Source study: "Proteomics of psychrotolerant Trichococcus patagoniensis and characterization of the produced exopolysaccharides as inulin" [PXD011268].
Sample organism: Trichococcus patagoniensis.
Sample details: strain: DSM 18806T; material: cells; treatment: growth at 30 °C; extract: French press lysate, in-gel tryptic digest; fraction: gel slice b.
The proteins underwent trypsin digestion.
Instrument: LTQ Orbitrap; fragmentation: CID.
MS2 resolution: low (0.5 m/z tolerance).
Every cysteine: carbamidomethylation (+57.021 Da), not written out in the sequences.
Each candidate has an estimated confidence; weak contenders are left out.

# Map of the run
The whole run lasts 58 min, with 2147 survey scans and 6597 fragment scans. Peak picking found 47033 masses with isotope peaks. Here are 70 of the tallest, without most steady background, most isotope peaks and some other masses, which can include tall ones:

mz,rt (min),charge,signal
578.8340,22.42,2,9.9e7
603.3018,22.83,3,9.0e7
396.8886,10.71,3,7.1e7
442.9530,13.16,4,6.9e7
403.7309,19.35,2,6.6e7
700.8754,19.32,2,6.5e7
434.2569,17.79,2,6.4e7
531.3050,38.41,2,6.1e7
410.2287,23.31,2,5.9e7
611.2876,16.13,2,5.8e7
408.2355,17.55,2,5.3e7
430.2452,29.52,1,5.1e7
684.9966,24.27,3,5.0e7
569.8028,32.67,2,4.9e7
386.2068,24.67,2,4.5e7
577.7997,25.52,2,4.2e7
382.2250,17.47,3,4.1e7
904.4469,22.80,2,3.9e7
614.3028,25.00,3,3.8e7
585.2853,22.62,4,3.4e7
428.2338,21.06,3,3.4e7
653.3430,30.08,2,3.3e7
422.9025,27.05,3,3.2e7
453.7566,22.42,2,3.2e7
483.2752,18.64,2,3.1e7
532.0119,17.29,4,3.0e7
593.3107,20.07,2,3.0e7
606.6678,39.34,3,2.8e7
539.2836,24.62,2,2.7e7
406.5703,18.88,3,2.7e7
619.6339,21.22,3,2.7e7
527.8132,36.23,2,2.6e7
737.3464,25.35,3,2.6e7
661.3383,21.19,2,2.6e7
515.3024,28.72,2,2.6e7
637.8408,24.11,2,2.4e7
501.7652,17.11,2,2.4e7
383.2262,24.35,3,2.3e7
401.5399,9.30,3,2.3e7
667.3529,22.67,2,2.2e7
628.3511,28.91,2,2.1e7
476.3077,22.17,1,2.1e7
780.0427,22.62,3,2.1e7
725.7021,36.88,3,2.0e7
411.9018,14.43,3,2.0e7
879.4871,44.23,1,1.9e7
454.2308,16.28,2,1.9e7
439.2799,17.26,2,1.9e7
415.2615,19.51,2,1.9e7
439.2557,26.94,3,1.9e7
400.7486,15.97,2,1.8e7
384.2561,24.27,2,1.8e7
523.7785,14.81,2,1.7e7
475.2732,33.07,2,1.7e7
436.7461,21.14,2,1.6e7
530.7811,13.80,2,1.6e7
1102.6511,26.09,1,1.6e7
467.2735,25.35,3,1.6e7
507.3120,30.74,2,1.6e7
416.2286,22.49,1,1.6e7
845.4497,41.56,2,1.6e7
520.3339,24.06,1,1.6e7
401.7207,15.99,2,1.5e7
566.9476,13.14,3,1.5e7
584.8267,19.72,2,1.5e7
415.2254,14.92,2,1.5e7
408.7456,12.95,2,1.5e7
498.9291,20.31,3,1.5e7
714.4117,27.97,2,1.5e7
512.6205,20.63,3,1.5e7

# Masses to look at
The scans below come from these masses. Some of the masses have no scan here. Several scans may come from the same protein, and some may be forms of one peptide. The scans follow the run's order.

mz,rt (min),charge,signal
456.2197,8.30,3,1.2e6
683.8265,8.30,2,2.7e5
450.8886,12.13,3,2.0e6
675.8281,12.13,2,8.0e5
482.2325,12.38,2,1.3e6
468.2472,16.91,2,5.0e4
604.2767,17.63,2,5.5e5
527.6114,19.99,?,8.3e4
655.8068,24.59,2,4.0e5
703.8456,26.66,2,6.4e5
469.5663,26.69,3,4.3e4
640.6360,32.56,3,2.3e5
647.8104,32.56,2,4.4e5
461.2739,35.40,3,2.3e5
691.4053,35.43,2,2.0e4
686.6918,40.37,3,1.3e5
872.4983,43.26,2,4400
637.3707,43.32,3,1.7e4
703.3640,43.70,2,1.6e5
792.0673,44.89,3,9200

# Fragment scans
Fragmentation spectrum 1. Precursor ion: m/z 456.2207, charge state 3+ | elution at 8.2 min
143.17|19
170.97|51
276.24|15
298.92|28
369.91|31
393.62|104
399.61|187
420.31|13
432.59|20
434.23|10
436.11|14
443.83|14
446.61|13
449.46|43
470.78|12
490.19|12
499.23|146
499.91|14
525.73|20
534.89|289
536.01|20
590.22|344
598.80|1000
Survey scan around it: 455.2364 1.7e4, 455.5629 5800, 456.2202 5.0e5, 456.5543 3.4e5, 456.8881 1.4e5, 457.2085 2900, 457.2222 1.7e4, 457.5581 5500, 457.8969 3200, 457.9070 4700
First choice: AVQAGTSHYM[+15.9949]GTK
ID confidence: 90%
From: Proline--tRNA ligase (proS, A0A2T5I971)
Assignments:
143.17|19 <unknown>
170.97|51 <b2>
276.24|15 <unknown>
298.92|28 <unknown>
369.91|31 <b4>
393.62|104 <y11-H2O 3+>
399.61|187 <y11 3+>
420.31|13 <unknown>
432.59|20 <unknown>
434.23|10 <unknown>
436.11|14 <unknown>
443.83|14 <unknown>
446.61|13 <unknown>
449.46|43 <unknown>
470.78|12 <unknown>
490.19|12 <unknown>
499.23|146 <y9 2+>
499.91|14 <unknown>
525.73|20 <y10-H2O 2+>
534.89|289 <y10 2+>
536.01|20 <unknown>
590.22|344 <y11-NH3 2+ or y11-H2O 2+>
598.80|1000 <y11 2+>

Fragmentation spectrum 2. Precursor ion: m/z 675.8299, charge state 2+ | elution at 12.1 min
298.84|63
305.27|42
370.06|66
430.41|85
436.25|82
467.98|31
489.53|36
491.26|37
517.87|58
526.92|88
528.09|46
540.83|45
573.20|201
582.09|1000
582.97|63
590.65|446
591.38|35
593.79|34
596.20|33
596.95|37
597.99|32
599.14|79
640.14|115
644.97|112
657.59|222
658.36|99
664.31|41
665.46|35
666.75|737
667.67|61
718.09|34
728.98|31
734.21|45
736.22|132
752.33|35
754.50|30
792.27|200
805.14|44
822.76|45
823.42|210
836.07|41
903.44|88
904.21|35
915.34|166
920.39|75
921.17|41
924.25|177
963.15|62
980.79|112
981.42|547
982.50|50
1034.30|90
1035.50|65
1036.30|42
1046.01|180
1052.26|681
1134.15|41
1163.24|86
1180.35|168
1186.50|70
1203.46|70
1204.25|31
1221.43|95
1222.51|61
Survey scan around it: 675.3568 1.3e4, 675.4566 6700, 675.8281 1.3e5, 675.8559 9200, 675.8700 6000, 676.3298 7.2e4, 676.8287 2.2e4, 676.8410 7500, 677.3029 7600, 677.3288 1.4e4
Against scan 1, the neutral mass is about 16.00 Da lighter. Recurring here: scan 1's b4. Shifted by that mass, divided by the ion's charge: scan 1's y9 2+ to 491.26, y10 2+ to 526.92, y11 2+ to 590.65.
First choice: AVQAGTSHYMGTK
ID confidence: 99%
From: Proline--tRNA ligase (proS, A0A2T5I971)
Assignments:
298.84|63 <unknown>
305.27|42 <unknown>
370.06|66 <b4>
430.41|85 <unknown>
436.25|82 <y4>
467.98|31 <unknown>
489.53|36 <unknown>
491.26|37 <y9 2+>
517.87|58 <unknown>
526.92|88 <y10 2+>
528.09|46 <unknown>
540.83|45 <unknown>
573.20|201 <unknown>
582.09|1000 <y5-NH3 or y11-H2O 2+>
582.97|63 <unknown>
590.65|446 <y11 2+>
591.38|35 <unknown>
593.79|34 <unknown>
596.20|33 <unknown>
596.95|37 <unknown>
597.99|32 <unknown>
599.14|79 <y5>
640.14|115 <y12 2+>
644.97|112 <unknown>
657.59|222 <unknown>
658.36|99 <unknown>
664.31|41 <unknown>
665.46|35 <unknown>
666.75|737 <precursor-H2O 2+>
667.67|61 <unknown>
718.09|34 <unknown>
728.98|31 <unknown>
734.21|45 <b8-H2O>
736.22|132 <y6>
752.33|35 <b8>
754.50|30 <unknown>
792.27|200 <unknown>
805.14|44 <unknown>
822.76|45 <unknown>
823.42|210 <y7>
836.07|41 <unknown>
903.44|88 <unknown>
904.21|35 <unknown>
915.34|166 <b9>
920.39|75 <unknown>
921.17|41 <unknown>
924.25|177 <y8>
963.15|62 <unknown>
980.79|112 <unknown>
981.42|547 <y9>
982.50|50 <y9 isotope>
1034.30|90 <y10-H2O>
1035.50|65 <y10-H2O isotope>
1036.30|42 <unknown>
1046.01|180 <unknown>
1052.26|681 <y10>
1134.15|41 <unknown>
1163.24|86 <unknown>
1180.35|168 <y11>
1186.50|70 <b12-H2O>
1203.46|70 <unknown>
1204.25|31 <unknown>
1221.43|95 <unknown>
1222.51|61 <unknown>

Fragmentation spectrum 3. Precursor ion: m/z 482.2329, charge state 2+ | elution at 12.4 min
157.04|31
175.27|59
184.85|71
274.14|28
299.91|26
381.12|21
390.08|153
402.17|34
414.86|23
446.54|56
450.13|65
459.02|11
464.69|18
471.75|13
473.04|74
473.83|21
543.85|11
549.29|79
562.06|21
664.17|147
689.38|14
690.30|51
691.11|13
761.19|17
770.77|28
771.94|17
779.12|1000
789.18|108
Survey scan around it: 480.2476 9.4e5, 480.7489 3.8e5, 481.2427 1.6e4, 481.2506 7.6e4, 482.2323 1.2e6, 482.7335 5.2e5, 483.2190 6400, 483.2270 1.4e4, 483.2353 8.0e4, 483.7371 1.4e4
First choice: ALDDM[+15.9949]QVR
ID confidence: 99%
From: Proline--tRNA ligase (proS, A0A2T5I971)
Assignments:
157.04|31 <unknown>
175.27|59 <unknown>
184.85|71 <b2>
274.14|28 <y2>
299.91|26 <b3>
381.12|21 <y6-H2O 2+>
390.08|153 <y6 2+>
402.17|34 <y3>
414.86|23 <b4>
446.54|56 <y7 2+>
450.13|65 <unknown>
459.02|11 <unknown>
464.69|18 <unknown>
471.75|13 <unknown>
473.04|74 <precursor-H2O 2+>
473.83|21 <unknown>
543.85|11 <unknown>
549.29|79 <y4>
562.06|21 <b5>
664.17|147 <y5>
689.38|14 <unknown>
690.30|51 <b6>
691.11|13 <b6 isotope>
761.19|17 <unknown>
770.77|28 <unknown>
771.94|17 <unknown>
779.12|1000 <y6>
789.18|108 <b7>

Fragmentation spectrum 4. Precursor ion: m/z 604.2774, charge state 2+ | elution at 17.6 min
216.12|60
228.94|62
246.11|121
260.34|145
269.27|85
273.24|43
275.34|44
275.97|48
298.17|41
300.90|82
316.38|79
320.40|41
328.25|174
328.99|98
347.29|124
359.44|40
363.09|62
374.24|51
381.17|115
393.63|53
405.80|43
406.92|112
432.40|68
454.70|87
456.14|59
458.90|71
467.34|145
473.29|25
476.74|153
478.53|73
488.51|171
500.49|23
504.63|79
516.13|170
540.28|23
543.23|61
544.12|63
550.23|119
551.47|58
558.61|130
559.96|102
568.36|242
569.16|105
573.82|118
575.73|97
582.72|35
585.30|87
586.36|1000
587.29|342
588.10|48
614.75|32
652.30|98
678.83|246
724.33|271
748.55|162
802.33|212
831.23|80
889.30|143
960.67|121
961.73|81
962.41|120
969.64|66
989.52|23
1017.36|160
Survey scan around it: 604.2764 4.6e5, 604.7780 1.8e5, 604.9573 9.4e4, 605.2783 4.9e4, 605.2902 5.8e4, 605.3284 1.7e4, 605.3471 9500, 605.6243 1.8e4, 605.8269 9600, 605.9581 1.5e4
First choice: DMENNQVMVK
ID confidence: 90%
From: Proline--tRNA ligase (proS, A0A2T5I971)
Assignments:
216.12|60 <unknown>
228.94|62 <unknown>
246.11|121 <y2>
260.34|145 <unknown>
269.27|85 <unknown>
273.24|43 <unknown>
275.34|44 <unknown>
275.97|48 <unknown>
298.17|41 <unknown>
300.90|82 <unknown>
316.38|79 <unknown>
320.40|41 <unknown>
328.25|174 <unknown>
328.99|98 <unknown>
347.29|124 <unknown>
359.44|40 <unknown>
363.09|62 <unknown>
374.24|51 <unknown>
381.17|115 <unknown>
393.63|53 <unknown>
405.80|43 <unknown>
406.92|112 <unknown>
432.40|68 <unknown>
454.70|87 <unknown>
456.14|59 <unknown>
458.90|71 <unknown>
467.34|145 <unknown>
473.29|25 <b4-NH3>
476.74|153 <unknown>
478.53|73 <unknown>
488.51|171 <unknown>
500.49|23 <unknown>
504.63|79 <unknown>
516.13|170 <unknown>
540.28|23 <unknown>
543.23|61 <unknown>
544.12|63 <unknown>
550.23|119 <unknown>
551.47|58 <unknown>
558.61|130 <unknown>
559.96|102 <unknown>
568.36|242 <unknown>
569.16|105 <unknown>
573.82|118 <unknown>
575.73|97 <unknown>
582.72|35 <unknown>
585.30|87 <unknown>
586.36|1000 <b5-H2O>
587.29|342 <b5-H2O isotope>
588.10|48 <unknown>
614.75|32 <unknown>
652.30|98 <unknown>
678.83|246 <unknown>
724.33|271 <unknown>
748.55|162 <unknown>
802.33|212 <unknown>
831.23|80 <b7>
889.30|143 <unknown>
960.67|121 <unknown>
961.73|81 <unknown>
962.41|120 <b8>
969.64|66 <unknown>
989.52|23 <unknown>
1017.36|160 <unknown>

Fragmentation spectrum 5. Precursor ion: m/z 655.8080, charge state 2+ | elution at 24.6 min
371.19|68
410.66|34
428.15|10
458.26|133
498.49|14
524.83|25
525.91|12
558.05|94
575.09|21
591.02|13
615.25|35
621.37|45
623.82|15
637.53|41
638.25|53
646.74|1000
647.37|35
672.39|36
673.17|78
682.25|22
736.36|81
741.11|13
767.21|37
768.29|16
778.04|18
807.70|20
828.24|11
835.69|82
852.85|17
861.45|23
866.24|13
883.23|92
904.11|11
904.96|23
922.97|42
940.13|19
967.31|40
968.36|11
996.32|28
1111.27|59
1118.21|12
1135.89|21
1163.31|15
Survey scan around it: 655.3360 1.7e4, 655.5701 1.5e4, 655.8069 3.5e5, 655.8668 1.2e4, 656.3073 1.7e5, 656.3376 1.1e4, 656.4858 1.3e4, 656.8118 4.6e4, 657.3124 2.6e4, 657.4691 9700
First choice: QADLM[+15.9949]DYSPVR
ID confidence: 99%
From: Proline--tRNA ligase (proS, A0A2T5I971)
Assignments:
371.19|68 <y3>
410.66|34 <unknown>
428.15|10 <unknown>
458.26|133 <y4>
498.49|14 <unknown>
524.83|25 <unknown>
525.91|12 <unknown>
558.05|94 <b5-NH3>
575.09|21 <b5>
591.02|13 <unknown>
615.25|35 <unknown>
621.37|45 <y5>
623.82|15 <unknown>
637.53|41 <unknown>
638.25|53 <unknown>
646.74|1000 <precursor-H2O 2+>
647.37|35 <unknown>
672.39|36 <b6-H2O>
673.17|78 <b6-NH3>
682.25|22 <unknown>
736.36|81 <y6>
741.11|13 <unknown>
767.21|37 <unknown>
768.29|16 <unknown>
778.04|18 <unknown>
807.70|20 <unknown>
828.24|11 <unknown>
835.69|82 <unknown>
852.85|17 <unknown>
861.45|23 <unknown>
866.24|13 <unknown>
883.23|92 <y7>
904.11|11 <unknown>
904.96|23 <unknown>
922.97|42 <unknown>
940.13|19 <unknown>
967.31|40 <unknown>
968.36|11 <unknown>
996.32|28 <y8>
1111.27|59 <y9>
1118.21|12 <unknown>
1135.89|21 <unknown>
1163.31|15 <unknown>

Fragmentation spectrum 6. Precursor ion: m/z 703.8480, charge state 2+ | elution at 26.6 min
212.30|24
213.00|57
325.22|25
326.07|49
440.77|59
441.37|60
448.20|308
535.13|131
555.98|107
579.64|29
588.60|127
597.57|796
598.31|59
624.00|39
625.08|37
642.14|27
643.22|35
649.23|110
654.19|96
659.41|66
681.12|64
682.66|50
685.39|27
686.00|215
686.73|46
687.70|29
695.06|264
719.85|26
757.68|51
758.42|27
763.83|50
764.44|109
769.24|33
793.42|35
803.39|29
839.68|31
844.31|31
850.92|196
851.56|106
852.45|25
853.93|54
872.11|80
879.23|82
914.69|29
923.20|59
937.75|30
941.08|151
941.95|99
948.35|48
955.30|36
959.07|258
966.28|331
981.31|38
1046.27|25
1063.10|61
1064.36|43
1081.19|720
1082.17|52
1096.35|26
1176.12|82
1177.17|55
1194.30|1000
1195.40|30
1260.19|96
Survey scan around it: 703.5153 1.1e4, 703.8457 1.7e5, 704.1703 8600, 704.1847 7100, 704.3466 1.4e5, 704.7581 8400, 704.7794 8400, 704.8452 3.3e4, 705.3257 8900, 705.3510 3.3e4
First choice: VLLDDSDNSPGFK
ID confidence: 99%
From: Proline--tRNA ligase (proS, A0A2T5I971)
Assignments:
212.30|24 <unknown>
213.00|57 <b2>
325.22|25 <unknown>
326.07|49 <b3>
440.77|59 <unknown>
441.37|60 <unknown>
448.20|308 <y4>
535.13|131 <y5>
555.98|107 <b5>
579.64|29 <unknown>
588.60|127 <y11-H2O 2+>
597.57|796 <y11 2+>
598.31|59 <unknown>
624.00|39 <unknown>
625.08|37 <unknown>
642.14|27 <unknown>
643.22|35 <b6>
649.23|110 <y6>
654.19|96 <y12 2+>
659.41|66 <unknown>
681.12|64 <unknown>
682.66|50 <unknown>
685.39|27 <unknown>
686.00|215 <unknown>
686.73|46 <unknown>
687.70|29 <unknown>
695.06|264 <unknown>
719.85|26 <unknown>
757.68|51 <unknown>
758.42|27 <unknown>
763.83|50 <unknown>
764.44|109 <y7>
769.24|33 <unknown>
793.42|35 <unknown>
803.39|29 <unknown>
839.68|31 <unknown>
844.31|31 <unknown>
850.92|196 <y8>
851.56|106 <unknown>
852.45|25 <unknown>
853.93|54 <unknown>
872.11|80 <b8>
879.23|82 <unknown>
914.69|29 <unknown>
923.20|59 <unknown>
937.75|30 <unknown>
941.08|151 <b9-H2O>
941.95|99 <b9-H2O isotope>
948.35|48 <unknown>
955.30|36 <unknown>
959.07|258 <b9>
966.28|331 <y9>
981.31|38 <unknown>
1046.27|25 <unknown>
1063.10|61 <y10-H2O>
1064.36|43 <unknown>
1081.19|720 <y10>
1082.17|52 <y10 isotope>
1096.35|26 <b11-NH3>
1176.12|82 <unknown>
1177.17|55 <unknown>
1194.30|1000 <y11>
1195.40|30 <y11 isotope>
1260.19|96 <b12>

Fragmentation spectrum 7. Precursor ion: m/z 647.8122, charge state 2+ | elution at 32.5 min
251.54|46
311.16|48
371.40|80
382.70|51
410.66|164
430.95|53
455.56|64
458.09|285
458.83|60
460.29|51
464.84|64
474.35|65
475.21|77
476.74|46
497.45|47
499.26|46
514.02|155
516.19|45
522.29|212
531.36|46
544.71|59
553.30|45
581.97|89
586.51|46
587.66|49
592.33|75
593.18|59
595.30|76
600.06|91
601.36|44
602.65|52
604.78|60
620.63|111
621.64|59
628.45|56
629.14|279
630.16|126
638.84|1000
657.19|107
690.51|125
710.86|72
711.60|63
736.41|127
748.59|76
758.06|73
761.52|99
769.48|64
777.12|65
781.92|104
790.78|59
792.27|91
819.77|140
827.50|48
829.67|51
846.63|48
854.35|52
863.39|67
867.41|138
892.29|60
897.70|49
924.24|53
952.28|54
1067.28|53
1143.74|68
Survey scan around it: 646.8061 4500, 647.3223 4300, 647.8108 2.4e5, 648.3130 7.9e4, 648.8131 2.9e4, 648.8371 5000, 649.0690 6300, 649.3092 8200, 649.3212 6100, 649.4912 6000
Compared with scan 5, this peptide measures about 15.99 Da lighter. Recurring here: scan 5's y3, y4 and y6. Shifted by that mass: scan 5's y7 to 867.41.
First choice: QADLMDYSPVR
ID confidence: 98%
From: Proline--tRNA ligase (proS, A0A2T5I971)
Assignments:
251.54|46 <unknown>
311.16|48 <unknown>
371.40|80 <y3>
382.70|51 <unknown>
410.66|164 <unknown>
430.95|53 <unknown>
455.56|64 <unknown>
458.09|285 <y4>
458.83|60 <unknown>
460.29|51 <unknown>
464.84|64 <unknown>
474.35|65 <unknown>
475.21|77 <unknown>
476.74|46 <unknown>
497.45|47 <unknown>
499.26|46 <unknown>
514.02|155 <unknown>
516.19|45 <unknown>
522.29|212 <unknown>
531.36|46 <unknown>
544.71|59 <unknown>
553.30|45 <unknown>
581.97|89 <unknown>
586.51|46 <unknown>
587.66|49 <unknown>
592.33|75 <unknown>
593.18|59 <unknown>
595.30|76 <unknown>
600.06|91 <unknown>
601.36|44 <unknown>
602.65|52 <unknown>
604.78|60 <unknown>
620.63|111 <unknown>
621.64|59 <unknown>
628.45|56 <unknown>
629.14|279 <unknown>
630.16|126 <unknown>
638.84|1000 <precursor-H2O 2+>
657.19|107 <b6-NH3>
690.51|125 <unknown>
710.86|72 <unknown>
711.60|63 <unknown>
736.41|127 <y6>
748.59|76 <unknown>
758.06|73 <unknown>
761.52|99 <unknown>
769.48|64 <unknown>
777.12|65 <unknown>
781.92|104 <unknown>
790.78|59 <unknown>
792.27|91 <unknown>
819.77|140 <unknown>
827.50|48 <unknown>
829.67|51 <unknown>
846.63|48 <unknown>
854.35|52 <unknown>
863.39|67 <unknown>
867.41|138 <y7>
892.29|60 <unknown>
897.70|49 <unknown>
924.24|53 <unknown>
952.28|54 <unknown>
1067.28|53 <unknown>
1143.74|68 <unknown>

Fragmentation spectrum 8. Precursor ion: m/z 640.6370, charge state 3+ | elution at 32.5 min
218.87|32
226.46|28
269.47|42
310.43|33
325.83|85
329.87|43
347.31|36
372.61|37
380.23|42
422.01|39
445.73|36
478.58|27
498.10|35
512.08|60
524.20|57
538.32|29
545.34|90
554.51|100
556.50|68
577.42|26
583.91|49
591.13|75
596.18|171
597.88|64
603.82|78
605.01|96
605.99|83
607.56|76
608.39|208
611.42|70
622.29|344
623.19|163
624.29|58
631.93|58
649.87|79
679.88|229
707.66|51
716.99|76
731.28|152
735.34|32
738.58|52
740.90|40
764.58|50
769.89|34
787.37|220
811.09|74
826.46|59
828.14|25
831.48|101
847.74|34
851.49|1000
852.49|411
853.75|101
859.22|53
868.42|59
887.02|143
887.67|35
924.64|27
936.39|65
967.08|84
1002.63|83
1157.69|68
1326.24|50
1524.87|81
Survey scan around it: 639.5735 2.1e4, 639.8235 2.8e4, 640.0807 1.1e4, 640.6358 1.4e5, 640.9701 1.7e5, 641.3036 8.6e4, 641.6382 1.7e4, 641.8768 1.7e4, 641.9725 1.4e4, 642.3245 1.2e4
First choice: FAGAVDTFSVEAMM[+15.9949]KDGK
ID confidence: 50%
Other possibilities: FAGAVDTFSVEAM[+15.9949]MKDGK (40%)
The site of the modification is ambiguous.
From: Proline--tRNA ligase (proS, A0A2T5I971)
Assignments for the leading candidate:
218.87|32 <unknown>
226.46|28 <unknown>
269.47|42 <unknown>
310.43|33 <unknown>
325.83|85 <unknown>
329.87|43 <unknown>
347.31|36 <b4>
372.61|37 <unknown>
380.23|42 <unknown>
422.01|39 <unknown>
445.73|36 <unknown>
478.58|27 <unknown>
498.10|35 <unknown>
512.08|60 <unknown>
524.20|57 <unknown>
538.32|29 <unknown>
545.34|90 <unknown>
554.51|100 <unknown>
556.50|68 <y10 2+>
577.42|26 <unknown>
583.91|49 <unknown>
591.13|75 <unknown>
596.18|171 <unknown>
597.88|64 <unknown>
603.82|78 <unknown>
605.01|96 <unknown>
605.99|83 <unknown>
607.56|76 <unknown>
608.39|208 <unknown>
611.42|70 <unknown>
622.29|344 <unknown>
623.19|163 <unknown>
624.29|58 <unknown>
631.93|58 <unknown>
649.87|79 <unknown>
679.88|229 <unknown>
707.66|51 <unknown>
716.99|76 <unknown>
731.28|152 <unknown>
735.34|32 <unknown>
738.58|52 <unknown>
740.90|40 <unknown>
764.58|50 <unknown>
769.89|34 <unknown>
787.37|220 <y14 2+>
811.09|74 <unknown>
826.46|59 <unknown>
828.14|25 <unknown>
831.48|101 <unknown>
847.74|34 <unknown>
851.49|1000 <y16 2+>
852.49|411 <unknown>
853.75|101 <unknown>
859.22|53 <unknown>
868.42|59 <unknown>
887.02|143 <y17 2+>
887.67|35 <unknown>
924.64|27 <unknown>
936.39|65 <unknown>
967.08|84 <unknown>
1002.63|83 <unknown>
1157.69|68 <unknown>
1326.24|50 <unknown>
1524.87|81 <unknown>

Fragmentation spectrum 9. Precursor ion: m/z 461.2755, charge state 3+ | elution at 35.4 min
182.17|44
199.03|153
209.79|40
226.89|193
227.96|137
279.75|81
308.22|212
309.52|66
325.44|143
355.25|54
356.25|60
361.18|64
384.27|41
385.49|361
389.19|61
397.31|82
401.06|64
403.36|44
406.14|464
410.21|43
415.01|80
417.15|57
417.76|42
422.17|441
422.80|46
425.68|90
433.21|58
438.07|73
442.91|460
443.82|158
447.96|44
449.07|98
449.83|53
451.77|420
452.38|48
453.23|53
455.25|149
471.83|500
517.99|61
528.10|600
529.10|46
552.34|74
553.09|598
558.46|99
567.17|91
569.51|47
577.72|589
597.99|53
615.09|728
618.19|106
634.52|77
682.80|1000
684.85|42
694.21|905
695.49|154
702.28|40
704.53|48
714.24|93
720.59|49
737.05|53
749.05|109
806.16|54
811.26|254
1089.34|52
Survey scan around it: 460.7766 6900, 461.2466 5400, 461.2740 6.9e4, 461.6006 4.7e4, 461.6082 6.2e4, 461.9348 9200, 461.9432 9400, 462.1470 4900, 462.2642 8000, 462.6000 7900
First choice: QVVLMPVGPWKK
ID confidence: 99%
From: Proline--tRNA ligase (proS, A0A2T5I971)
Assignments:
182.17|44 <unknown>
199.03|153 <unknown>
209.79|40 <unknown>
226.89|193 <unknown>
227.96|137 <unknown>
279.75|81 <y4 2+>
308.22|212 <y5 2+>
309.52|66 <unknown>
325.44|143 <b6-H2O 2+>
355.25|54 <unknown>
356.25|60 <unknown>
361.18|64 <unknown>
384.27|41 <b7 2+>
385.49|361 <y10 3+>
389.19|61 <unknown>
397.31|82 <unknown>
401.06|64 <unknown>
403.36|44 <unknown>
406.14|464 <y7 2+>
410.21|43 <unknown>
415.01|80 <unknown>
417.15|57 <unknown>
417.76|42 <unknown>
422.17|441 <b4-H2O>
422.80|46 <unknown>
425.68|90 <unknown>
433.21|58 <unknown>
438.07|73 <unknown>
442.91|460 <unknown>
443.82|158 <unknown>
447.96|44 <unknown>
449.07|98 <unknown>
449.83|53 <unknown>
451.77|420 <unknown>
452.38|48 <unknown>
453.23|53 <unknown>
455.25|149 <precursor-H2O 3+>
471.83|500 <y8 2+>
517.99|61 <unknown>
528.10|600 <y9 2+>
529.10|46 <unknown>
552.34|74 <unknown>
553.09|598 <b5-H2O>
558.46|99 <y4>
567.17|91 <unknown>
569.51|47 <unknown>
577.72|589 <y10 2+>
597.99|53 <unknown>
615.09|728 <y5>
618.19|106 <b11 2+>
634.52|77 <unknown>
682.80|1000 <unknown>
684.85|42 <unknown>
694.21|905 <unknown>
695.49|154 <unknown>
702.28|40 <unknown>
704.53|48 <unknown>
714.24|93 <y6>
720.59|49 <unknown>
737.05|53 <unknown>
749.05|109 <unknown>
806.16|54 <unknown>
811.26|254 <y7>
1089.34|52 <unknown>

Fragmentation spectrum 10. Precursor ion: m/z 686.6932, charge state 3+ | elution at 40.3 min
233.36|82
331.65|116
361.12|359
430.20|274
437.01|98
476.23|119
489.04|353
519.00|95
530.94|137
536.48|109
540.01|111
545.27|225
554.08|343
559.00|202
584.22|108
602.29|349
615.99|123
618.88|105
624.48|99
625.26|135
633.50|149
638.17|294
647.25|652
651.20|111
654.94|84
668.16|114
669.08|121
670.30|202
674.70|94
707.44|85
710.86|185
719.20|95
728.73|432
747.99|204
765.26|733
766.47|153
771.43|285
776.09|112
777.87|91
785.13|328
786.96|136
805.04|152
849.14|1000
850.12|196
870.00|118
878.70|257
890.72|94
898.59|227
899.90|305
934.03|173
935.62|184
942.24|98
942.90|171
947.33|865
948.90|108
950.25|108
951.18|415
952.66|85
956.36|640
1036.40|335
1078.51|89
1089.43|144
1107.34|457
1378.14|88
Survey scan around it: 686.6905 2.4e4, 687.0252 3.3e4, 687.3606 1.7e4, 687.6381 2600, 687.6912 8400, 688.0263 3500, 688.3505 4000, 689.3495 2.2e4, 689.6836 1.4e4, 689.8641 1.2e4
First choice: STLQKEDFSAWYIQTIK
ID confidence: 99%
From: Proline--tRNA ligase (proS, A0A2T5I971)
Assignments:
233.36|82 <unknown>
331.65|116 <unknown>
361.12|359 <y3>
430.20|274 <b4>
437.01|98 <unknown>
476.23|119 <y7 2+>
489.04|353 <y4>
519.00|95 <b9 2+>
530.94|137 <unknown>
536.48|109 <unknown>
540.01|111 <unknown>
545.27|225 <b10-H2O 2+>
554.08|343 <b10 2+>
559.00|202 <unknown>
584.22|108 <y5-H2O>
602.29|349 <y5>
615.99|123 <unknown>
618.88|105 <unknown>
624.48|99 <unknown>
625.26|135 <unknown>
633.50|149 <unknown>
638.17|294 <b11-H2O 2+>
647.25|652 <b11 2+>
651.20|111 <unknown>
654.94|84 <unknown>
668.16|114 <unknown>
669.08|121 <unknown>
670.30|202 <b6-NH3>
674.70|94 <unknown>
707.44|85 <unknown>
710.86|185 <unknown>
719.20|95 <unknown>
728.73|432 <b12 2+>
747.99|204 <unknown>
765.26|733 <y6>
766.47|153 <unknown>
771.43|285 <unknown>
776.09|112 <unknown>
777.87|91 <unknown>
785.13|328 <b13 2+ or b7-NH3>
786.96|136 <unknown>
805.04|152 <unknown>
849.14|1000 <b14 2+>
850.12|196 <unknown>
870.00|118 <y14-H2O 2+>
878.70|257 <y14 2+>
890.72|94 <unknown>
898.59|227 <unknown>
899.90|305 <b15 2+>
934.03|173 <unknown>
935.62|184 <y15 2+>
942.24|98 <unknown>
942.90|171 <unknown>
947.33|865 <b16-H2O 2+>
948.90|108 <unknown>
950.25|108 <unknown>
951.18|415 <y7>
952.66|85 <unknown>
956.36|640 <b16 2+>
1036.40|335 <b9>
1078.51|89 <unknown>
1089.43|144 <b10-H2O>
1107.34|457 <b10>
1378.14|88 <unknown>

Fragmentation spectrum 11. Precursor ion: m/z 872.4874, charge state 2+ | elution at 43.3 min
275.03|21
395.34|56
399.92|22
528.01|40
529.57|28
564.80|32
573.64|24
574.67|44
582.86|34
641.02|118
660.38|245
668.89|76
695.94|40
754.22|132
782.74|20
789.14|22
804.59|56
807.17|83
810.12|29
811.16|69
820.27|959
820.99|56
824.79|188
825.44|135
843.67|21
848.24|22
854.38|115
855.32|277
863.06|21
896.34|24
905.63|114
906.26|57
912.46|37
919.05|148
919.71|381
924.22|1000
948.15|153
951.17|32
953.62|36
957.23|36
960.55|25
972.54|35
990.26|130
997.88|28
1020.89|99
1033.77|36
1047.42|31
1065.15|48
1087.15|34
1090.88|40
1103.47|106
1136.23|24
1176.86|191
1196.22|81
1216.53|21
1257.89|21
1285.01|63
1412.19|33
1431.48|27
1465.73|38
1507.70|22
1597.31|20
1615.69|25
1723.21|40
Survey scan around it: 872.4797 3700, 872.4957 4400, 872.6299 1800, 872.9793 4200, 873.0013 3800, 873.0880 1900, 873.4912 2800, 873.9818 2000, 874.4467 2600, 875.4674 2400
First choice: EVIEGLLAVPVYEGQK
ID confidence: 90%
From: Proline--tRNA ligase (proS, A0A2T5I971)
Assignments:
275.03|21 <y2>
395.34|56 <unknown>
399.92|22 <unknown>
528.01|40 <b5>
529.57|28 <unknown>
564.80|32 <unknown>
573.64|24 <unknown>
574.67|44 <unknown>
582.86|34 <unknown>
641.02|118 <b6>
660.38|245 <unknown>
668.89|76 <unknown>
695.94|40 <unknown>
754.22|132 <b7>
782.74|20 <unknown>
789.14|22 <unknown>
804.59|56 <unknown>
807.17|83 <b8-H2O>
810.12|29 <unknown>
811.16|69 <unknown>
820.27|959 <y7>
820.99|56 <unknown>
824.79|188 <unknown>
825.44|135 <b8>
843.67|21 <unknown>
848.24|22 <unknown>
854.38|115 <unknown>
855.32|277 <unknown>
863.06|21 <unknown>
896.34|24 <a9>
905.63|114 <unknown>
906.26|57 <b9-H2O>
912.46|37 <unknown>
919.05|148 <unknown>
919.71|381 <y8>
924.22|1000 <b9>
948.15|153 <unknown>
951.17|32 <unknown>
953.62|36 <unknown>
957.23|36 <unknown>
960.55|25 <unknown>
972.54|35 <unknown>
990.26|130 <y9>
997.88|28 <unknown>
1020.89|99 <unknown>
1033.77|36 <unknown>
1047.42|31 <unknown>
1065.15|48 <unknown>
1087.15|34 <unknown>
1090.88|40 <unknown>
1103.47|106 <y10>
1136.23|24 <unknown>
1176.86|191 <unknown>
1196.22|81 <unknown>
1216.53|21 <y11>
1257.89|21 <unknown>
1285.01|63 <unknown>
1412.19|33 <unknown>
1431.48|27 <unknown>
1465.73|38 <unknown>
1507.70|22 <unknown>
1597.31|20 <unknown>
1615.69|25 <unknown>
1723.21|40 <unknown>

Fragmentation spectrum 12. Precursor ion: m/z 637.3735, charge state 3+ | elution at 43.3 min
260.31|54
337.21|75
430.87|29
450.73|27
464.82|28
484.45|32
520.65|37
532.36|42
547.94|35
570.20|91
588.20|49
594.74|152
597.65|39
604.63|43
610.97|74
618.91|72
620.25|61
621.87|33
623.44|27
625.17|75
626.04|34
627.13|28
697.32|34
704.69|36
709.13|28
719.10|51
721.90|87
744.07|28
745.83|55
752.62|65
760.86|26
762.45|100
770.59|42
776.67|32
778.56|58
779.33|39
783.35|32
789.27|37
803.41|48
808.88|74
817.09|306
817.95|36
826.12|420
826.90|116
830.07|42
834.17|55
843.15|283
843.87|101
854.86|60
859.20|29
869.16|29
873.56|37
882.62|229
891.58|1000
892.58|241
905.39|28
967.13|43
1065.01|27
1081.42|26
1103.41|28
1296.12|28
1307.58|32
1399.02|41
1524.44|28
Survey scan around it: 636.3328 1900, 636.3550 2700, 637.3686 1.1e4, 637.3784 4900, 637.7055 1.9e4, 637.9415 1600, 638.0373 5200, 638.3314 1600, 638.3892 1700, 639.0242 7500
First choice: KPEIVERLEVLQSELK
ID confidence: 99%
From: Proline--tRNA ligase (proS, A0A2T5I971)
Assignments:
260.31|54 <y2>
337.21|75 <b3-H2O>
430.87|29 <unknown>
450.73|27 <unknown>
464.82|28 <unknown>
484.45|32 <unknown>
520.65|37 <unknown>
532.36|42 <unknown>
547.94|35 <b9 2+>
570.20|91 <unknown>
588.20|49 <unknown>
594.74|152 <y15 3+>
597.65|39 <unknown>
604.63|43 <unknown>
610.97|74 <unknown>
618.91|72 <unknown>
620.25|61 <unknown>
621.87|33 <unknown>
623.44|27 <unknown>
625.17|75 <unknown>
626.04|34 <unknown>
627.13|28 <unknown>
697.32|34 <unknown>
704.69|36 <unknown>
709.13|28 <unknown>
719.10|51 <unknown>
721.90|87 <y12 2+>
744.07|28 <unknown>
745.83|55 <unknown>
752.62|65 <unknown>
760.86|26 <unknown>
762.45|100 <unknown>
770.59|42 <unknown>
776.67|32 <unknown>
778.56|58 <y13 2+>
779.33|39 <unknown>
783.35|32 <unknown>
789.27|37 <unknown>
803.41|48 <unknown>
808.88|74 <unknown>
817.09|306 <b14-H2O 2+>
817.95|36 <unknown>
826.12|420 <b14 2+>
826.90|116 <unknown>
830.07|42 <unknown>
834.17|55 <unknown>
843.15|283 <y14 2+>
843.87|101 <unknown>
854.86|60 <unknown>
859.20|29 <unknown>
869.16|29 <unknown>
873.56|37 <unknown>
882.62|229 <b15 2+ or y15-H2O 2+>
891.58|1000 <y15 2+>
892.58|241 <unknown>
905.39|28 <unknown>
967.13|43 <unknown>
1065.01|27 <unknown>
1081.42|26 <unknown>
1103.41|28 <unknown>
1296.12|28 <unknown>
1307.58|32 <unknown>
1399.02|41 <unknown>
1524.44|28 <unknown>

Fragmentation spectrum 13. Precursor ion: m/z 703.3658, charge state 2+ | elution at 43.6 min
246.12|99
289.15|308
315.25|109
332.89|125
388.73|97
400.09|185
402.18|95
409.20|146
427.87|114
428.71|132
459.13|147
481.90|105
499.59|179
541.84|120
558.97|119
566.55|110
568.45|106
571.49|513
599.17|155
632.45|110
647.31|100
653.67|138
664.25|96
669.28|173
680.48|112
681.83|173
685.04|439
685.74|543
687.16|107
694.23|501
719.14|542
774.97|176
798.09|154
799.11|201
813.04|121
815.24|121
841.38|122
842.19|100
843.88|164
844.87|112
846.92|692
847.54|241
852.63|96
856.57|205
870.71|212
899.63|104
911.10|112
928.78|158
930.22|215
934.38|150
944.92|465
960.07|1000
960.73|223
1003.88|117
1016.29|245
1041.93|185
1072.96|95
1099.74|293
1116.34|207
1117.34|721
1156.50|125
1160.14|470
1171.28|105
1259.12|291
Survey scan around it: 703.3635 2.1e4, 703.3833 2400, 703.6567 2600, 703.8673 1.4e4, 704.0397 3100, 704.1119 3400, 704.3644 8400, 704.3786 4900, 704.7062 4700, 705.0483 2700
First choice: MNSLLQEMGIAAK
ID confidence: 99%
From: Gamma-glutamyl phosphate reductase (proA, A0A2T5IFT1)
Assignments:
246.12|99 <b2>
289.15|308 <y3>
315.25|109 <unknown>
332.89|125 <b3>
388.73|97 <unknown>
400.09|185 <unknown>
402.18|95 <y4>
409.20|146 <unknown>
427.87|114 <b4-H2O>
428.71|132 <unknown>
459.13|147 <y5>
481.90|105 <unknown>
499.59|179 <unknown>
541.84|120 <unknown>
558.97|119 <b5>
566.55|110 <unknown>
568.45|106 <unknown>
571.49|513 <unknown>
599.17|155 <unknown>
632.45|110 <unknown>
647.31|100 <unknown>
653.67|138 <unknown>
664.25|96 <unknown>
669.28|173 <b6-H2O>
680.48|112 <unknown>
681.83|173 <unknown>
685.04|439 <unknown>
685.74|543 <unknown>
687.16|107 <b6>
694.23|501 <precursor-H2O 2+>
719.14|542 <y7>
774.97|176 <unknown>
798.09|154 <unknown>
799.11|201 <b7-NH3>
813.04|121 <unknown>
815.24|121 <unknown>
841.38|122 <unknown>
842.19|100 <unknown>
843.88|164 <unknown>
844.87|112 <unknown>
846.92|692 <unknown>
847.54|241 <unknown>
852.63|96 <unknown>
856.57|205 <unknown>
870.71|212 <unknown>
899.63|104 <unknown>
911.10|112 <unknown>
928.78|158 <unknown>
930.22|215 <b8-NH3>
934.38|150 <unknown>
944.92|465 <unknown>
960.07|1000 <y9>
960.73|223 <unknown>
1003.88|117 <unknown>
1016.29|245 <unknown>
1041.93|185 <unknown>
1072.96|95 <unknown>
1099.74|293 <unknown>
1116.34|207 <unknown>
1117.34|721 <b10>
1156.50|125 <unknown>
1160.14|470 <y11>
1171.28|105 <b11-NH3>
1259.12|291 <unknown>

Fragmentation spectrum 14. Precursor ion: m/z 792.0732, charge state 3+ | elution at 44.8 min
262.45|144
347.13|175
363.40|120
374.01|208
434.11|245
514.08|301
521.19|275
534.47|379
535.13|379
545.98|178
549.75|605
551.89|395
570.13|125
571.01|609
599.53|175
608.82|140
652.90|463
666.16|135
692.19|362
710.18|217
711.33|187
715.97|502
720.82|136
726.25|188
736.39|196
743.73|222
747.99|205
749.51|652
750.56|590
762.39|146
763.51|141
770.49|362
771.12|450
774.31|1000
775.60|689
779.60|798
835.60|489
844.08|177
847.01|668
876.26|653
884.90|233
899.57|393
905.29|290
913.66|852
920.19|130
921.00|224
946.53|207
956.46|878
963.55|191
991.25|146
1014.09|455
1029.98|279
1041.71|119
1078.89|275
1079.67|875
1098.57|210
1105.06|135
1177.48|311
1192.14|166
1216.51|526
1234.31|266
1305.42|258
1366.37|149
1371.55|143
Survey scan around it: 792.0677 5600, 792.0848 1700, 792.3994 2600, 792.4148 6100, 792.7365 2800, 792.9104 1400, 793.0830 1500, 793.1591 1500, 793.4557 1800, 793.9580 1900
First choice: KAAGEVPGFVLAGWDGELETEAK
ID confidence: 99%
From: Proline--tRNA ligase (proS, A0A2T5I971)
Assignments:
262.45|144 <unknown>
347.13|175 <y3>
363.40|120 <unknown>
374.01|208 <unknown>
434.11|245 <unknown>
514.08|301 <unknown>
521.19|275 <unknown>
534.47|379 <unknown>
535.13|379 <b11 2+>
545.98|178 <unknown>
549.75|605 <unknown>
551.89|395 <unknown>
570.13|125 <unknown>
571.01|609 <b12 2+>
599.53|175 <b13 2+>
608.82|140 <y11-H2O 2+>
652.90|463 <unknown>
666.16|135 <unknown>
692.19|362 <b14 2+ or b8-H2O>
710.18|217 <b8 or y13 2+>
711.33|187 <unknown>
715.97|502 <unknown>
720.82|136 <unknown>
726.25|188 <unknown>
736.39|196 <unknown>
743.73|222 <unknown>
747.99|205 <unknown>
749.51|652 <unknown>
750.56|590 <unknown>
762.39|146 <unknown>
763.51|141 <unknown>
770.49|362 <unknown>
771.12|450 <unknown>
774.31|1000 <unknown>
775.60|689 <unknown>
779.60|798 <unknown>
835.60|489 <unknown>
844.08|177 <unknown>
847.01|668 <unknown>
876.26|653 <y8>
884.90|233 <unknown>
899.57|393 <b18 2+>
905.29|290 <unknown>
913.66|852 <unknown>
920.19|130 <unknown>
921.00|224 <unknown>
946.53|207 <unknown>
956.46|878 <b10>
963.55|191 <unknown>
991.25|146 <y9>
1014.09|455 <unknown>
1029.98|279 <unknown>
1041.71|119 <unknown>
1078.89|275 <b21 2+ or y21-H2O 2+>
1079.67|875 <unknown>
1098.57|210 <unknown>
1105.06|135 <unknown>
1177.48|311 <y10>
1192.14|166 <unknown>
1216.51|526 <unknown>
1234.31|266 <y11>
1305.42|258 <y12>
1366.37|149 <unknown>
1371.55|143 <unknown>

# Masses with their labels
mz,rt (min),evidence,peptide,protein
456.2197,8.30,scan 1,AVQAGTSHYM[+15.9949]GTK,proS
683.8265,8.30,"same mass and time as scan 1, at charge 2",AVQAGTSHYM[+15.9949]GTK,proS
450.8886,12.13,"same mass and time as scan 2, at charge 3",AVQAGTSHYMGTK,proS
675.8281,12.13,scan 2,AVQAGTSHYMGTK,proS
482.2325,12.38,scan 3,ALDDM[+15.9949]QVR,proS
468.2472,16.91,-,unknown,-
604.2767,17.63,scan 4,DMENNQVMVK,proS
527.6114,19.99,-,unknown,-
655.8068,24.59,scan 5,QADLM[+15.9949]DYSPVR,proS
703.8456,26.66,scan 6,VLLDDSDNSPGFK,proS
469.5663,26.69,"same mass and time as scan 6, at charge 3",VLLDDSDNSPGFK,proS
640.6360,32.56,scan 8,FAGAVDTFSVEAMM[+15.9949]KDGK (site uncertain),proS
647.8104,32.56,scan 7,QADLMDYSPVR,proS
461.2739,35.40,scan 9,QVVLMPVGPWKK,proS
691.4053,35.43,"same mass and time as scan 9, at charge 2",QVVLMPVGPWKK,proS
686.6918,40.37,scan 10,STLQKEDFSAWYIQTIK,proS
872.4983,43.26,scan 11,EVIEGLLAVPVYEGQK,proS
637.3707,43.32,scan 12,KPEIVERLEVLQSELK,proS
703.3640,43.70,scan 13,MNSLLQEMGIAAK,proA
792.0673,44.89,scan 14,KAAGEVPGFVLAGWDGELETEAK,proS

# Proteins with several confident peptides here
- Scans 1, 2, 3, 4, 5, 6, 7, 8, 9, 10, 11, 12 and 14: 11 peptides of Proline--tRNA ligase (proS, A0A2T5I971). These scans cover residues 2-29, 179-194, 200-230, 284-311, 317-329, 348-357, 379-386 and 417-439 of its 479 residues.